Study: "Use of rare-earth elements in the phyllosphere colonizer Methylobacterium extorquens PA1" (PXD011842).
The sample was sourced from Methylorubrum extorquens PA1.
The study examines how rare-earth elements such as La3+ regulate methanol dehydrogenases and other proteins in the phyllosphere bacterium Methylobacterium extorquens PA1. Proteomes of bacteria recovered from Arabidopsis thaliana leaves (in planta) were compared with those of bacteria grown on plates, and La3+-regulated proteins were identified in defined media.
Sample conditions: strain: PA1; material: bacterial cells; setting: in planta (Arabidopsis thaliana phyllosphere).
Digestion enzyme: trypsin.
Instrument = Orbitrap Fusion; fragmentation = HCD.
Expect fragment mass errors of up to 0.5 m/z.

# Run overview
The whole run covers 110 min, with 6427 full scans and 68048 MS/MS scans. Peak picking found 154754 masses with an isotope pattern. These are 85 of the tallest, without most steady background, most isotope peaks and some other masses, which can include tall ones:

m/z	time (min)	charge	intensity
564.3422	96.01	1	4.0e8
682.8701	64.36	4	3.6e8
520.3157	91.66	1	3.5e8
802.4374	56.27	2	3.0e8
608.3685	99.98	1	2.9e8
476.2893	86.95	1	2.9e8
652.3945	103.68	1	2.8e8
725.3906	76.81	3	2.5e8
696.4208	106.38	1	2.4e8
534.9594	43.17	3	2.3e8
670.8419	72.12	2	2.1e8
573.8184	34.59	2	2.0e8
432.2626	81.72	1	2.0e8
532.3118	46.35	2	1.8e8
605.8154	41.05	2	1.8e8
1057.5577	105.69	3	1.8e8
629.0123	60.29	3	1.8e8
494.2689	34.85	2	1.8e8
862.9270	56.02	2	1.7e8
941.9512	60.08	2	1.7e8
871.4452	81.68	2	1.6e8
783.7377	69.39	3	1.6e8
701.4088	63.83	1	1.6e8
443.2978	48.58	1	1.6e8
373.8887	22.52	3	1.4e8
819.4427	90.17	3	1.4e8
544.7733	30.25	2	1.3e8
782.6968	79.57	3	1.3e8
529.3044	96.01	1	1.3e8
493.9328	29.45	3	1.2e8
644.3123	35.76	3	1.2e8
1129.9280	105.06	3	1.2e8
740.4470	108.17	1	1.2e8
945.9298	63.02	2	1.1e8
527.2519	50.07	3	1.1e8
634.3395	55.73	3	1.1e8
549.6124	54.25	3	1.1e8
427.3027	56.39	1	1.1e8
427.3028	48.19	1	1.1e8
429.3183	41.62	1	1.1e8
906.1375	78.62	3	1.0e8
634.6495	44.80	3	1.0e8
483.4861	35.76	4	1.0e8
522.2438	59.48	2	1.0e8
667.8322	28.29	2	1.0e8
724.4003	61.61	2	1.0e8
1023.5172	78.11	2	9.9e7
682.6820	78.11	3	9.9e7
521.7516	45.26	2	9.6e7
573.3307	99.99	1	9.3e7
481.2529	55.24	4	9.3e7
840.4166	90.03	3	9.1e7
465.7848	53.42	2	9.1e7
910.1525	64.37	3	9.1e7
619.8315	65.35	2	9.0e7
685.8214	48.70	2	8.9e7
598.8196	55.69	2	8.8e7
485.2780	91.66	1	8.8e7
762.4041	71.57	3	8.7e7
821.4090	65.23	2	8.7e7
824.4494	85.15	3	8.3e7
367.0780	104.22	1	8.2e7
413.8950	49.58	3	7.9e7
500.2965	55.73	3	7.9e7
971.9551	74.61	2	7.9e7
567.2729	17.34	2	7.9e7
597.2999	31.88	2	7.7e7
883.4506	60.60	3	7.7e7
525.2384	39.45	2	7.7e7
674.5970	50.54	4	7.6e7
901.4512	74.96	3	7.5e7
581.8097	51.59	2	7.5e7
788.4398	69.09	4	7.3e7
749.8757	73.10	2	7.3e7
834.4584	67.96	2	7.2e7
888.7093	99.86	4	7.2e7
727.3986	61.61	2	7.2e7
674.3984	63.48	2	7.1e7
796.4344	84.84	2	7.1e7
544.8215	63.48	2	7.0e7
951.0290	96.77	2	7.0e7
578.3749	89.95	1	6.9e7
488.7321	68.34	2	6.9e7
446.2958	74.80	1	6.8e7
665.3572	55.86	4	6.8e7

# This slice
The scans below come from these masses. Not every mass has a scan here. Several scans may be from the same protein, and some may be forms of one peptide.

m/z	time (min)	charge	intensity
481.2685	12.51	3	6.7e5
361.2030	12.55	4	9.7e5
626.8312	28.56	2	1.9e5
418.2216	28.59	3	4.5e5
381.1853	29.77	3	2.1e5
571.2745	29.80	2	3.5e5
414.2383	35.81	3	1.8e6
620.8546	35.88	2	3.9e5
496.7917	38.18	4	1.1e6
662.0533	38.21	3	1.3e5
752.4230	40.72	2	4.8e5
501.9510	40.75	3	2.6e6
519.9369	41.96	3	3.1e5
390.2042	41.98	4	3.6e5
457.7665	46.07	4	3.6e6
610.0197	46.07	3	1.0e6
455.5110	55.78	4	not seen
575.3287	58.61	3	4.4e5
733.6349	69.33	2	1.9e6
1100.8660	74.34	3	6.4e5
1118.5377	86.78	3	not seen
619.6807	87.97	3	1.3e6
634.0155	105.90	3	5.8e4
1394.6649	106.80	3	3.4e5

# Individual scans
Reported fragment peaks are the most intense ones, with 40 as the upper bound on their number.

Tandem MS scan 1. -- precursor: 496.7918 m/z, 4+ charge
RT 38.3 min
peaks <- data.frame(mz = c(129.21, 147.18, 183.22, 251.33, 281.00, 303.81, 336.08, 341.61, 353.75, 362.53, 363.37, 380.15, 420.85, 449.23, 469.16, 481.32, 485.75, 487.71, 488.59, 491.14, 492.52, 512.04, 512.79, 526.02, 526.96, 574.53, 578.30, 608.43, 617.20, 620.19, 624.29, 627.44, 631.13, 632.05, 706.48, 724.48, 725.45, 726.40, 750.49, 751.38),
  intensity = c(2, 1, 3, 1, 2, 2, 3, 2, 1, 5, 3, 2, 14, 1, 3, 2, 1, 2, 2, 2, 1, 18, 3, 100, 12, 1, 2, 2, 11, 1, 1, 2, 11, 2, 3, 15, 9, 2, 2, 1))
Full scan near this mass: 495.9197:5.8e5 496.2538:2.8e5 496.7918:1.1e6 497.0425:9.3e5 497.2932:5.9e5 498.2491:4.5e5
Best match: RTGAQIRGPIPLPTHIEK (confidence 0.99)
Source protein: Small ribosomal subunit protein uS10 (rpsJ, A9W4Q0, Methylorubrum extorquens)
Annotated peaks: b8^2+ at 420.85; b10^2+ at 526.02; b12^2+ at 631.13; y6-18 at 706.48; y6 at 724.48; y6 13C at 725.45

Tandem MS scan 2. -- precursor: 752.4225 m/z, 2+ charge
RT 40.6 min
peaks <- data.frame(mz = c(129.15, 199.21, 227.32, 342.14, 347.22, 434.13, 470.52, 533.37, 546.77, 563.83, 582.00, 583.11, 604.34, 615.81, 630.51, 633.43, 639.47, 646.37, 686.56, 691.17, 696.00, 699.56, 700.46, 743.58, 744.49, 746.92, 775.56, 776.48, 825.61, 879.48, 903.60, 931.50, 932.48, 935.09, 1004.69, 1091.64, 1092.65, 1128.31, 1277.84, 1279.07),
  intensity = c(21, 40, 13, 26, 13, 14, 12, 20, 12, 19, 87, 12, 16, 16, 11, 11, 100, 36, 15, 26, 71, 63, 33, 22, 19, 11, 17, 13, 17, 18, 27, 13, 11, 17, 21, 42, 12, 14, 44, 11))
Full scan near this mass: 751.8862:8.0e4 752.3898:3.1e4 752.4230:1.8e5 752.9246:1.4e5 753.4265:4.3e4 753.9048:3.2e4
Best match: ILDASTKEIVSTAR (confidence 0.99)
Source protein: Small ribosomal subunit protein uS10 (rpsJ, A9W4Q0, Methylorubrum extorquens)
Annotated peaks: a2 at 199.21; b2 at 227.32; b3 at 342.14; y3 at 347.22; y4 at 434.13; y5 at 533.37; y10^2+ at 546.77; y11^2+ at 582.00; y12^2+ at 639.47; y6 at 646.37; y13^2+ at 696.00; parent-18^2+ at 743.58; y7 at 775.56; y8 at 903.60; y9 at 1004.69; y10 at 1091.64; y10 13C at 1092.65; y12 at 1277.84

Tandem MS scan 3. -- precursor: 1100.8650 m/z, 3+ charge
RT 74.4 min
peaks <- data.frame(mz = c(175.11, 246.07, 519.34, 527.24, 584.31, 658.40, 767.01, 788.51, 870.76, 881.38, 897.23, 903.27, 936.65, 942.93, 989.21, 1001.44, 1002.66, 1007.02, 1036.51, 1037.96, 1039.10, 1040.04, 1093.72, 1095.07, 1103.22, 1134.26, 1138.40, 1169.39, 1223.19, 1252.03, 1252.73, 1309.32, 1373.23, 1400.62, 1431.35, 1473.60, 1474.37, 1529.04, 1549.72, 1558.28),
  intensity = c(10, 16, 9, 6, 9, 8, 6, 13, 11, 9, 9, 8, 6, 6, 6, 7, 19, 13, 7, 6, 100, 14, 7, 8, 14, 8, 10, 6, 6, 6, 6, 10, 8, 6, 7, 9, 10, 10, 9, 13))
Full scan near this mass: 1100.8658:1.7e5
Best match: GKPASDQLDLAAEMLALPGN[Deamidated]RDTTAEDGTDAR (confidence 0.50) or GKPASDQLDLAAEMLALPGNRDTTAEDGTDAR selected as M+1 (confidence 0.20) or something else (confidence 0.30)
Source protein: Aminotransferase (BK022_07380, A0A1S1P7Y7, Methylorubrum extorquens), if the peptide is right
Annotated peaks (top candidate): y1 at 175.11; y2 at 246.07; y5 at 519.34; b12^2+ at 584.31; y17^2+ at 881.38; y29^3+ at 1007.02; y10 at 1036.51; y30^3+ at 1039.10; parent-18^3+ at 1095.07; y21^2+ at 1103.22; y22^2+ at 1138.40; y24^2+ at 1252.73; y25^2+ at 1309.32; y26^2+ at 1373.23; y28^2+ at 1474.37; y30-17^2+ or y30-18^2+ at 1549.72; y30^2+ at 1558.28

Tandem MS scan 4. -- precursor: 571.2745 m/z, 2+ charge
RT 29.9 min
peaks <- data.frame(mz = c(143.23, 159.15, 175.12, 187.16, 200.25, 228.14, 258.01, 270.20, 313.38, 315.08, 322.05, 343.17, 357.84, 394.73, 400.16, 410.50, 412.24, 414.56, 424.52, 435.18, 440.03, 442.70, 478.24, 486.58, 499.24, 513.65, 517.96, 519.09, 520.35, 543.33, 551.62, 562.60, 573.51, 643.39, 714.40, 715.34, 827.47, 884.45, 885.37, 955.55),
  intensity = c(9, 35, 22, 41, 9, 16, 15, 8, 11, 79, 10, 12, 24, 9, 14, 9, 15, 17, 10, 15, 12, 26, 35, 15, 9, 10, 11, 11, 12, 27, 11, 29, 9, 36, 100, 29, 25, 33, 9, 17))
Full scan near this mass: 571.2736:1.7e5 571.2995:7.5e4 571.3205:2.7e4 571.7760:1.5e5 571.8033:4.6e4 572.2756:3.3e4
Best match: DAAGIAAHMER (confidence 0.99)
Source protein: Aminotransferase (BK022_07380, A0A1S1P7Y7, Methylorubrum extorquens)
Annotated peaks: a2 at 159.15; y1 at 175.12; b2 at 187.16; b3 at 258.01; b4 at 315.08; y6^2+ at 357.84; y3 at 435.18; y8^2+ at 442.70; y9^2+ at 478.24; b6 at 499.24; y5 at 643.39; y6 at 714.40; y6 13C at 715.34; y7 at 827.47; y8 at 884.45; y8 13C at 885.37; y9 at 955.55

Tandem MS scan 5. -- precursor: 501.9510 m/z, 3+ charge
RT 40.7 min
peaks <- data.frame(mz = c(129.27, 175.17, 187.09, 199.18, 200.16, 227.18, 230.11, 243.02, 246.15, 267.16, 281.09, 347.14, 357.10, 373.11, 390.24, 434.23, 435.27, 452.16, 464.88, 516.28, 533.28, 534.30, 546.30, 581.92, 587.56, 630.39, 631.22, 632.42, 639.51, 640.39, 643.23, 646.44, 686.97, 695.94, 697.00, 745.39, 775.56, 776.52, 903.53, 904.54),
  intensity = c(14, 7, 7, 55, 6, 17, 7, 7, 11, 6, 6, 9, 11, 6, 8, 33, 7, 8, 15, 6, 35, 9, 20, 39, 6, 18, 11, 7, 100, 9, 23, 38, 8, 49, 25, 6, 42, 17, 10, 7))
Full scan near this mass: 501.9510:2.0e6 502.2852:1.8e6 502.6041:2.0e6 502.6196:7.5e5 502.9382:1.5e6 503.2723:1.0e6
Same neutral mass as scan 2, in a different charge state and at about the same time. Shared peaks include that scan's y5, y6, y7, y8, y10^2+, y11^2+, y12^2+ and y13^2+.
Best match: ILDASTKEIVSTAR (confidence 0.99)
Source protein: Small ribosomal subunit protein uS10 (rpsJ, A9W4Q0, Methylorubrum extorquens)
Annotated peaks: y1 at 175.17; a2 at 199.18; b2 at 227.18; y2 at 246.15; y5^2+ at 267.16; y3 at 347.14; y4 at 434.23; y4 13C at 435.27; y8^2+ at 452.16; y5-17 at 516.28; y5 at 533.28; y5 13C at 534.30; y10^2+ at 546.30; y11^2+ at 581.92; y12^2+ at 639.51; y6 at 646.44; y13-18^2+ at 686.97; y13^2+ at 695.94; y7 at 775.56; y7 13C at 776.52; y8 at 903.53; y8 13C at 904.54

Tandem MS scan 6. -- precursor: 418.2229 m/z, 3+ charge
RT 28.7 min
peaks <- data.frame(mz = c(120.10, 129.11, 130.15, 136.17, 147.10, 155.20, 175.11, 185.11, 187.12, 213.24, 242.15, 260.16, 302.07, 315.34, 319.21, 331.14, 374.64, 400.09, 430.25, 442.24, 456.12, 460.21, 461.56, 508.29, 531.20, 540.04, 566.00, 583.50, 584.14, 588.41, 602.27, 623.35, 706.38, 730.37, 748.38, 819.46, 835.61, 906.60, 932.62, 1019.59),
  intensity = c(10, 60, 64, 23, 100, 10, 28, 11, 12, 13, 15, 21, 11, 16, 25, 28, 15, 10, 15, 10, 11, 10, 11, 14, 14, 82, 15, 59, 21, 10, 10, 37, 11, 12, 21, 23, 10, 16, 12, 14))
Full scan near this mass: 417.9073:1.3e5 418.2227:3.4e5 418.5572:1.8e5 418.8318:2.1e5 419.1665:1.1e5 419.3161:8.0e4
Best match: SSLRGEYEALK (confidence 0.99)
Source protein: Aminotransferase (BK022_07380, A0A1S1P7Y7, Methylorubrum extorquens)
Annotated peaks: y1-18 at 129.11; immonium Y at 136.17; y1 at 147.10; b2 at 175.11; y2-18 or b5-18^2+ at 242.15; y2 at 260.16; y3 at 331.14; y4-18 at 442.24; y4 at 460.21; b8^2+ at 461.56; y9^2+ at 540.04; y10^2+ at 583.50; y5 at 623.35

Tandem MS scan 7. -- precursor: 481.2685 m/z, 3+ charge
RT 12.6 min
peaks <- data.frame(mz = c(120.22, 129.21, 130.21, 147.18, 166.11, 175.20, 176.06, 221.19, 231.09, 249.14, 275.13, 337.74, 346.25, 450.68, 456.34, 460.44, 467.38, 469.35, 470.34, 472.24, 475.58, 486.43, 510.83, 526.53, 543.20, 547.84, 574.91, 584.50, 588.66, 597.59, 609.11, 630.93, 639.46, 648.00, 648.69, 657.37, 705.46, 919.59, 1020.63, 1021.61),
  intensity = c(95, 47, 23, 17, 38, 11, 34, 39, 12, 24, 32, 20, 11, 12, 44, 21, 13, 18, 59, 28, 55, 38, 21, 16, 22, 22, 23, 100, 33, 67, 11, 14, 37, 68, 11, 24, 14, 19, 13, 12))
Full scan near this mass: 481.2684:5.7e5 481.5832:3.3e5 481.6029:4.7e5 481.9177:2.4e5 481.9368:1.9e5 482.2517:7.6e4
Best match: FTVNRSPHIDKK (confidence 0.99)
Source protein: Small ribosomal subunit protein uS10 (rpsJ, A9W4Q0, Methylorubrum extorquens)
Annotated peaks: immonium F at 120.22; y1-18 at 129.21; y1 at 147.18; a2 at 221.19; b2-18 at 231.09; b2 at 249.14; y2 at 275.13; b8^2+ at 470.34; parent-18^3+ at 475.58; y9^2+ at 547.84; b10^2+ at 584.50; y10^2+ at 597.59; y11^2+ at 648.00; b11^2+ at 648.69; b6 at 705.46

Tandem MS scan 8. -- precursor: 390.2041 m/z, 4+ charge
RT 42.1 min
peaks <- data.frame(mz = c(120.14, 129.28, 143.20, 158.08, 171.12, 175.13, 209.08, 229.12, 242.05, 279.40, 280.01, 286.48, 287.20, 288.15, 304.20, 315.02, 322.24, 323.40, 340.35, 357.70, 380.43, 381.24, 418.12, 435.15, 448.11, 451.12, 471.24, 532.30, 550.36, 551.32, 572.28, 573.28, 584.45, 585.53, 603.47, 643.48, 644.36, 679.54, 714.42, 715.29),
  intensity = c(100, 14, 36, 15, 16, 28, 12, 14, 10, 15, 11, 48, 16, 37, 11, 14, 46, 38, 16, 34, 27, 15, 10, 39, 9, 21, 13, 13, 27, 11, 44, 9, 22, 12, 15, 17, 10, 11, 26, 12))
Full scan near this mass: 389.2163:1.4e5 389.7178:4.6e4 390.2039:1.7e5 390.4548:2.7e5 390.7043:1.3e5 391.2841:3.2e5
Against scan 4, this peptide measures about 416.25 Da heavier. Recurring here: scan 4's y1, y3, y5 and y6. Shifted by that mass: that scan's b2 to 603.47 (b5 here).
Best match: FLRDAAGIAAHMER (confidence 0.99)
Source protein: Aminotransferase (BK022_07380, A0A1S1P7Y7, Methylorubrum extorquens)
Annotated peaks: immonium F at 120.14; y1-17 at 158.08; y1 at 175.13; y2 at 304.20; y5^2+ at 322.24; y3-17 at 418.12; y3 at 435.15; y13^3+ at 471.24; b4 at 532.30; y4 at 572.28; y4 13C at 573.28; b5 at 603.47; y5 at 643.48; y6 at 714.42; y6 13C at 715.29

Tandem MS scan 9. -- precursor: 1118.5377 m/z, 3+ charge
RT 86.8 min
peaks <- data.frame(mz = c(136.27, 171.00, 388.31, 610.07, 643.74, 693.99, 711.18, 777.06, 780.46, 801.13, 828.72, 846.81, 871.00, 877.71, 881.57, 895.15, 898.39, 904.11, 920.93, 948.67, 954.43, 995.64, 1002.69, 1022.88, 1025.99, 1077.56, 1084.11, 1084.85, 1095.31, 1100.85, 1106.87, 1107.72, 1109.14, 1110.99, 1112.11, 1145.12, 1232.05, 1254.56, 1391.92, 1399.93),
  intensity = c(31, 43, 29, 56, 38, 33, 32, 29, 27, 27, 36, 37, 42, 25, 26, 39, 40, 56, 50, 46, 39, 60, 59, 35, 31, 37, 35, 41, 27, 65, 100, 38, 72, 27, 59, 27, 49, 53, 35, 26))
Best match: none found

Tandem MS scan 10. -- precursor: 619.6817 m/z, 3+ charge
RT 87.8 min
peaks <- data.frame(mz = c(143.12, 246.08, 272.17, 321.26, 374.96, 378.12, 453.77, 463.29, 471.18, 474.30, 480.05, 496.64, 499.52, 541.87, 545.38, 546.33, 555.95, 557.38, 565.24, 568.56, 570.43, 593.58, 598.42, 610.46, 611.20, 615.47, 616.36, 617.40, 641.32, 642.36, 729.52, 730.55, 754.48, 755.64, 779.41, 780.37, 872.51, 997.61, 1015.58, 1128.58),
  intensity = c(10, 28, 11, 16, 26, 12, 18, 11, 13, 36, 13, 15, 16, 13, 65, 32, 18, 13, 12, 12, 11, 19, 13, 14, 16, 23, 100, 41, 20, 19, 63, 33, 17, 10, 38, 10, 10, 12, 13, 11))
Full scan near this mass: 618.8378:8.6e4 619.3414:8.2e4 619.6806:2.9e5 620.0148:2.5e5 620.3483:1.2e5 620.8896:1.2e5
Best match: KAAEAVALC[Carbamidomethyl]TLLAAVEAR (confidence 0.99)
Source protein: Aminotransferase (BK022_07380, A0A1S1P7Y7, Methylorubrum extorquens)
Annotated peaks: y2 at 246.08; b7^2+ at 321.26; y9-18^2+ at 463.29; b5 at 471.18; y4 at 474.30; b10-18^2+ at 499.52; y5 at 545.38; b11-18^2+ at 555.95; b11^2+ at 565.24; b6 at 570.43; y6-18 at 598.42; y6 at 616.36; y6 13C at 617.40; b7 at 641.32; y7 or y14^2+ at 729.52; b8 at 754.48; b8 13C at 755.64; b10 at 1015.58; b11 at 1128.58

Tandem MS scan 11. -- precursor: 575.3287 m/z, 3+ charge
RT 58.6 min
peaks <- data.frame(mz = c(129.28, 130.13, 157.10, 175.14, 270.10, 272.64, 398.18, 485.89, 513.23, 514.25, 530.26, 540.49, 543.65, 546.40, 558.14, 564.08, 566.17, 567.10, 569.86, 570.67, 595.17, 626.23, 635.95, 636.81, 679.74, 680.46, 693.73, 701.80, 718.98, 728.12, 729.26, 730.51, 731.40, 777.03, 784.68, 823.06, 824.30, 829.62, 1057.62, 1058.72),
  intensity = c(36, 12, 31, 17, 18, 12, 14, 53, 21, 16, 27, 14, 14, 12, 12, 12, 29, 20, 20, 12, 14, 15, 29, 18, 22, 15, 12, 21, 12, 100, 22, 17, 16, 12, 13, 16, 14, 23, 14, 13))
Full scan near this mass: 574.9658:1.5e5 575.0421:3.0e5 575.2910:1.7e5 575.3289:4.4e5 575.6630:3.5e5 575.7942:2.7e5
Best match: GVLPSGGVDIVAEQVKR (confidence 0.99)
Source protein: YihY/virulence factor BrkB family protein (KEC54_14015, A0AAX3W8K9, Methylorubrum extorquens)
Annotated peaks: a2 at 129.28; b2 at 157.10; y1 at 175.14; b3 at 270.10; y14^3+ at 485.89; y4-17 at 513.23; y4 at 530.26; y12^2+ at 635.95; y13^2+ at 679.74; y14-18^2+ at 718.98; y14^2+ at 728.12; y15^2+ at 784.68; y7 at 829.62; y9 at 1057.62

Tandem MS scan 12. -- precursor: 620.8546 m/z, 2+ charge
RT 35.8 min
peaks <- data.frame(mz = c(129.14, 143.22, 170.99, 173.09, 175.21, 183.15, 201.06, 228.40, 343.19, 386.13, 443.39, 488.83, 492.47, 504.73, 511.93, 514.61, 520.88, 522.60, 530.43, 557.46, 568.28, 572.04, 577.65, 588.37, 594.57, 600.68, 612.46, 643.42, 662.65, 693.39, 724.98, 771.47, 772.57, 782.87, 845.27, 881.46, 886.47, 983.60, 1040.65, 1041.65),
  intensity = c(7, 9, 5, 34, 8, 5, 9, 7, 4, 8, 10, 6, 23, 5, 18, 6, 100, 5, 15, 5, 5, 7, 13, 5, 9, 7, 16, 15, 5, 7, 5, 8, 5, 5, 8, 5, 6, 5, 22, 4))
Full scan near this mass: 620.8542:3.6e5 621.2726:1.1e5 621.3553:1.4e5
Best match: SIGPDKLNQLR (confidence 0.99)
Source protein: Aminotransferase (BK022_07380, A0A1S1P7Y7, Methylorubrum extorquens)
Annotated peaks: a2 at 173.09; y1 at 175.21; b2-18 at 183.15; b2 at 201.06; y8^2+ at 492.47; y9-18^2+ at 511.93; y9^2+ at 520.88; y4 at 530.43; y10^2+ at 577.65; y5 at 643.42; b7-18 at 693.39; y6 at 771.47; y6 13C at 772.57; y7 at 886.47; y8 at 983.60; y9 at 1040.65; y9 13C at 1041.65

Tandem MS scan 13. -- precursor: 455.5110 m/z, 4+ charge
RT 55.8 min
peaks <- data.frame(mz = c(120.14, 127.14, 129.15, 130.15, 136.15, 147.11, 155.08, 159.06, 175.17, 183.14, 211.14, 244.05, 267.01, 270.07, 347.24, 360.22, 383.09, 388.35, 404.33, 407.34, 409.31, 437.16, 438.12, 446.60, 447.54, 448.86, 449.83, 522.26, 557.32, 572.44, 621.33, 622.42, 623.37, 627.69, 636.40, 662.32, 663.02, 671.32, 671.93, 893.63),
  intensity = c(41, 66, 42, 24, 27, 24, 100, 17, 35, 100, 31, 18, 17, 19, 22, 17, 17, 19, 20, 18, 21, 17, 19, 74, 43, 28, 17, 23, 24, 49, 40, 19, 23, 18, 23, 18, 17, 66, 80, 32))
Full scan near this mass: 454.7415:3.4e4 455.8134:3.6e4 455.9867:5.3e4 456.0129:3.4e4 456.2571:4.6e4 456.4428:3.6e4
Best match: GPIPLPTHIEKFTVNR (confidence 0.99)
Source protein: Small ribosomal subunit protein uS10 (rpsJ, A9W4Q0, Methylorubrum extorquens)
Annotated peaks: immonium F at 120.14; a2 at 127.14; b2 at 155.08; y1 at 175.17; b4-18 at 347.24; y6^2+ at 383.09; y3 at 388.35; b8^2+ at 407.34; b6-18 at 557.32; y9^2+ at 572.44; y5 at 636.40; y11^2+ at 671.32; y7 at 893.63

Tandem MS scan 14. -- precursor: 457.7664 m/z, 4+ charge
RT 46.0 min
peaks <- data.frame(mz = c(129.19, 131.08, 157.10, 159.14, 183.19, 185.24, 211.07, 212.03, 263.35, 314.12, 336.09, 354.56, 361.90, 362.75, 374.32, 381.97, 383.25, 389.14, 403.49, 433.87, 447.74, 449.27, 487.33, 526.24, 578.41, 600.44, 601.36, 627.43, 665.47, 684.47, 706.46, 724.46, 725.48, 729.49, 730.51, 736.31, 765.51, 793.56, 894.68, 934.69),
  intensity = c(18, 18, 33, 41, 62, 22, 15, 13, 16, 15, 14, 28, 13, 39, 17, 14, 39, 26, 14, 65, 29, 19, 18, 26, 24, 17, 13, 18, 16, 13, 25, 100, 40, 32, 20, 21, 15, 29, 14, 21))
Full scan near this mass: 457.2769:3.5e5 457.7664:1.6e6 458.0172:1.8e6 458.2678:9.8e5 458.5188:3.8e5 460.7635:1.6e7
Best match: TGAQIRGPIPLPTHIEK (confidence 0.99)
Source protein: Small ribosomal subunit protein uS10 (rpsJ, A9W4Q0, Methylorubrum extorquens)
Annotated peaks: y1-18 at 129.19; a2 at 131.08; b2 at 159.14; y6^2+ at 362.75; b10-18^2+ at 487.33; y4 at 526.24; y5 or b6 at 627.43; b7 at 684.47; y6-18 at 706.46; y6 at 724.46; y6 13C at 725.48; y13^2+ at 736.31; b9 at 894.68; y8 at 934.69

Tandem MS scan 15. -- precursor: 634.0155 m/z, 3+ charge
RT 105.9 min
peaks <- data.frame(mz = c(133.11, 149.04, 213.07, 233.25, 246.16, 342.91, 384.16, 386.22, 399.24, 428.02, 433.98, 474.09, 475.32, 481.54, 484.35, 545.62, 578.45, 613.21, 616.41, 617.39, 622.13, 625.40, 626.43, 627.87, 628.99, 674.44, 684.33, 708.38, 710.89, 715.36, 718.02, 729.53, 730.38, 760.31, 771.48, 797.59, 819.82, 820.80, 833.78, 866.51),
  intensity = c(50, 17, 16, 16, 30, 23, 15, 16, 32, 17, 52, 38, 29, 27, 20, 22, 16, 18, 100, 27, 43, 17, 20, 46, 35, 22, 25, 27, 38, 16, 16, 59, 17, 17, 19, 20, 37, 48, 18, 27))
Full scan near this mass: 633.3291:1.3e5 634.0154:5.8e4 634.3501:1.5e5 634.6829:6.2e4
Best match: none found

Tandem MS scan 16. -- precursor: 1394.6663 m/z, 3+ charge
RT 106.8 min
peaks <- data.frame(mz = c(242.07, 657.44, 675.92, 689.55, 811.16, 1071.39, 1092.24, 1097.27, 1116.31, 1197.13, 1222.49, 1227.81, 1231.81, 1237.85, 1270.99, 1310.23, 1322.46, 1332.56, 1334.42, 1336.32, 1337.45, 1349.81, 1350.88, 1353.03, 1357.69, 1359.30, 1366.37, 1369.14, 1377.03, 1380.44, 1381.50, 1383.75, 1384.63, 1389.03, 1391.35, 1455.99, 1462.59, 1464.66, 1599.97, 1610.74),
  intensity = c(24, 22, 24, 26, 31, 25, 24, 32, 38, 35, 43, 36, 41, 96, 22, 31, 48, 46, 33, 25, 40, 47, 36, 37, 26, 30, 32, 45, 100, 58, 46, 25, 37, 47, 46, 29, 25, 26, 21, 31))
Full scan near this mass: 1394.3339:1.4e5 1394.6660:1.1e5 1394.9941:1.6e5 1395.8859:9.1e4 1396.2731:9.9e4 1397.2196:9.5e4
Best match: no reliable match

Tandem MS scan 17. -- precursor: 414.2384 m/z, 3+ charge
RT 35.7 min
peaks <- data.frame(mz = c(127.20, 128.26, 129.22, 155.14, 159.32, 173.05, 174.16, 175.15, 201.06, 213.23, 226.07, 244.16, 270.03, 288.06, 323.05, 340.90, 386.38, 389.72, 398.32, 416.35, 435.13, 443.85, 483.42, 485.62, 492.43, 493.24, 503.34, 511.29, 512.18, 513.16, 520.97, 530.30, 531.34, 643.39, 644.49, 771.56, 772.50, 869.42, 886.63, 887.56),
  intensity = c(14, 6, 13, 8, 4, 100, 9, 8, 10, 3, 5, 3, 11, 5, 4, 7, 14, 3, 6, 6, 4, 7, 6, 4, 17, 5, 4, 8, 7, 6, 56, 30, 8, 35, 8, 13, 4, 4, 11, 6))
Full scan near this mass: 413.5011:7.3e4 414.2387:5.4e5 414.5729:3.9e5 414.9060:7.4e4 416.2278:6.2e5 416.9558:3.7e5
The same neutral mass as scan 12, at another charge and at about the same time. Shared peaks include that scan's b2, y1, y4, y5, y6, y7, y8^2+ and y9^2+.
Best match: SIGPDKLNQLR (confidence 0.99)
Source protein: Aminotransferase (BK022_07380, A0A1S1P7Y7, Methylorubrum extorquens)
Annotated peaks: a2 at 173.05; y1 at 175.15; b2 at 201.06; y6^2+ at 386.38; y3-18 at 398.32; y3 at 416.35; y7^2+ at 443.85; y8-18^2+ at 483.42; y8^2+ at 492.43; y9^2+ at 520.97; y4 at 530.30; y4 13C at 531.34; y5 at 643.39; y5 13C at 644.49; y6 at 771.56; y6 13C at 772.50; y7 at 886.63; y7 13C at 887.56

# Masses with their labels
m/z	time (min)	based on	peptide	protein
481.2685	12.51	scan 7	FTVNRSPHIDKK	rpsJ
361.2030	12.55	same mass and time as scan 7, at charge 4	FTVNRSPHIDKK	rpsJ
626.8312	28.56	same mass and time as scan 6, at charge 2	SSLRGEYEALK	Aminotransferase (A0A1S1P7Y7)
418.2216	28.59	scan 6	SSLRGEYEALK	Aminotransferase (A0A1S1P7Y7)
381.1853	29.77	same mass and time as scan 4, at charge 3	DAAGIAAHMER	Aminotransferase (A0A1S1P7Y7)
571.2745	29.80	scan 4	DAAGIAAHMER	Aminotransferase (A0A1S1P7Y7)
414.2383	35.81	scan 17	SIGPDKLNQLR	Aminotransferase (A0A1S1P7Y7)
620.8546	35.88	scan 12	SIGPDKLNQLR	Aminotransferase (A0A1S1P7Y7)
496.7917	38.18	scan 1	RTGAQIRGPIPLPTHIEK	rpsJ
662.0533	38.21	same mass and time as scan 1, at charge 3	RTGAQIRGPIPLPTHIEK	rpsJ
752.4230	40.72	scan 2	ILDASTKEIVSTAR	rpsJ
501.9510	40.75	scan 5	ILDASTKEIVSTAR	rpsJ
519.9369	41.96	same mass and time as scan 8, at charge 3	FLRDAAGIAAHMER	Aminotransferase (A0A1S1P7Y7)
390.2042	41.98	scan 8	FLRDAAGIAAHMER	Aminotransferase (A0A1S1P7Y7)
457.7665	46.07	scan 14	TGAQIRGPIPLPTHIEK	rpsJ
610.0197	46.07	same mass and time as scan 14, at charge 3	TGAQIRGPIPLPTHIEK	rpsJ
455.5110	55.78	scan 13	GPIPLPTHIEKFTVNR	rpsJ
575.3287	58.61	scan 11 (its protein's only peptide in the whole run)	GVLPSGGVDIVAEQVKR	YihY/virulence factor BrkB family protein (A0AAX3W8K9) (rests on one peptide)
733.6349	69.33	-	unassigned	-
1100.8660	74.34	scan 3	GKPASDQLDLAAEMLALPGN[Deamidated]RDTTAEDGTDAR (only a guess)	Aminotransferase (A0A1S1P7Y7), if the peptide is right
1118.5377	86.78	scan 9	unassigned	-
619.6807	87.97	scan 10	KAAEAVALC[Carbamidomethyl]TLLAAVEAR	Aminotransferase (A0A1S1P7Y7)
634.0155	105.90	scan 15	unassigned	-
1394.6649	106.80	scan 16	unassigned	-

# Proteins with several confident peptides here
- Scans 1, 2, 5, 7, 13 and 14: 5 peptides of Small ribosomal subunit protein uS10 (rpsJ, A9W4Q0, Methylorubrum extorquens). These scans cover residues 17-60 of its 102 residues.
- Scans 4, 6, 8, 10, 12 and 17: 5 peptides of Aminotransferase (BK022_07380, A0A1S1P7Y7, Methylorubrum extorquens). These scans cover residues 17-27, 286-296, 300-313 and 405-422 of its 425 residues. Scan 3 may belong here too.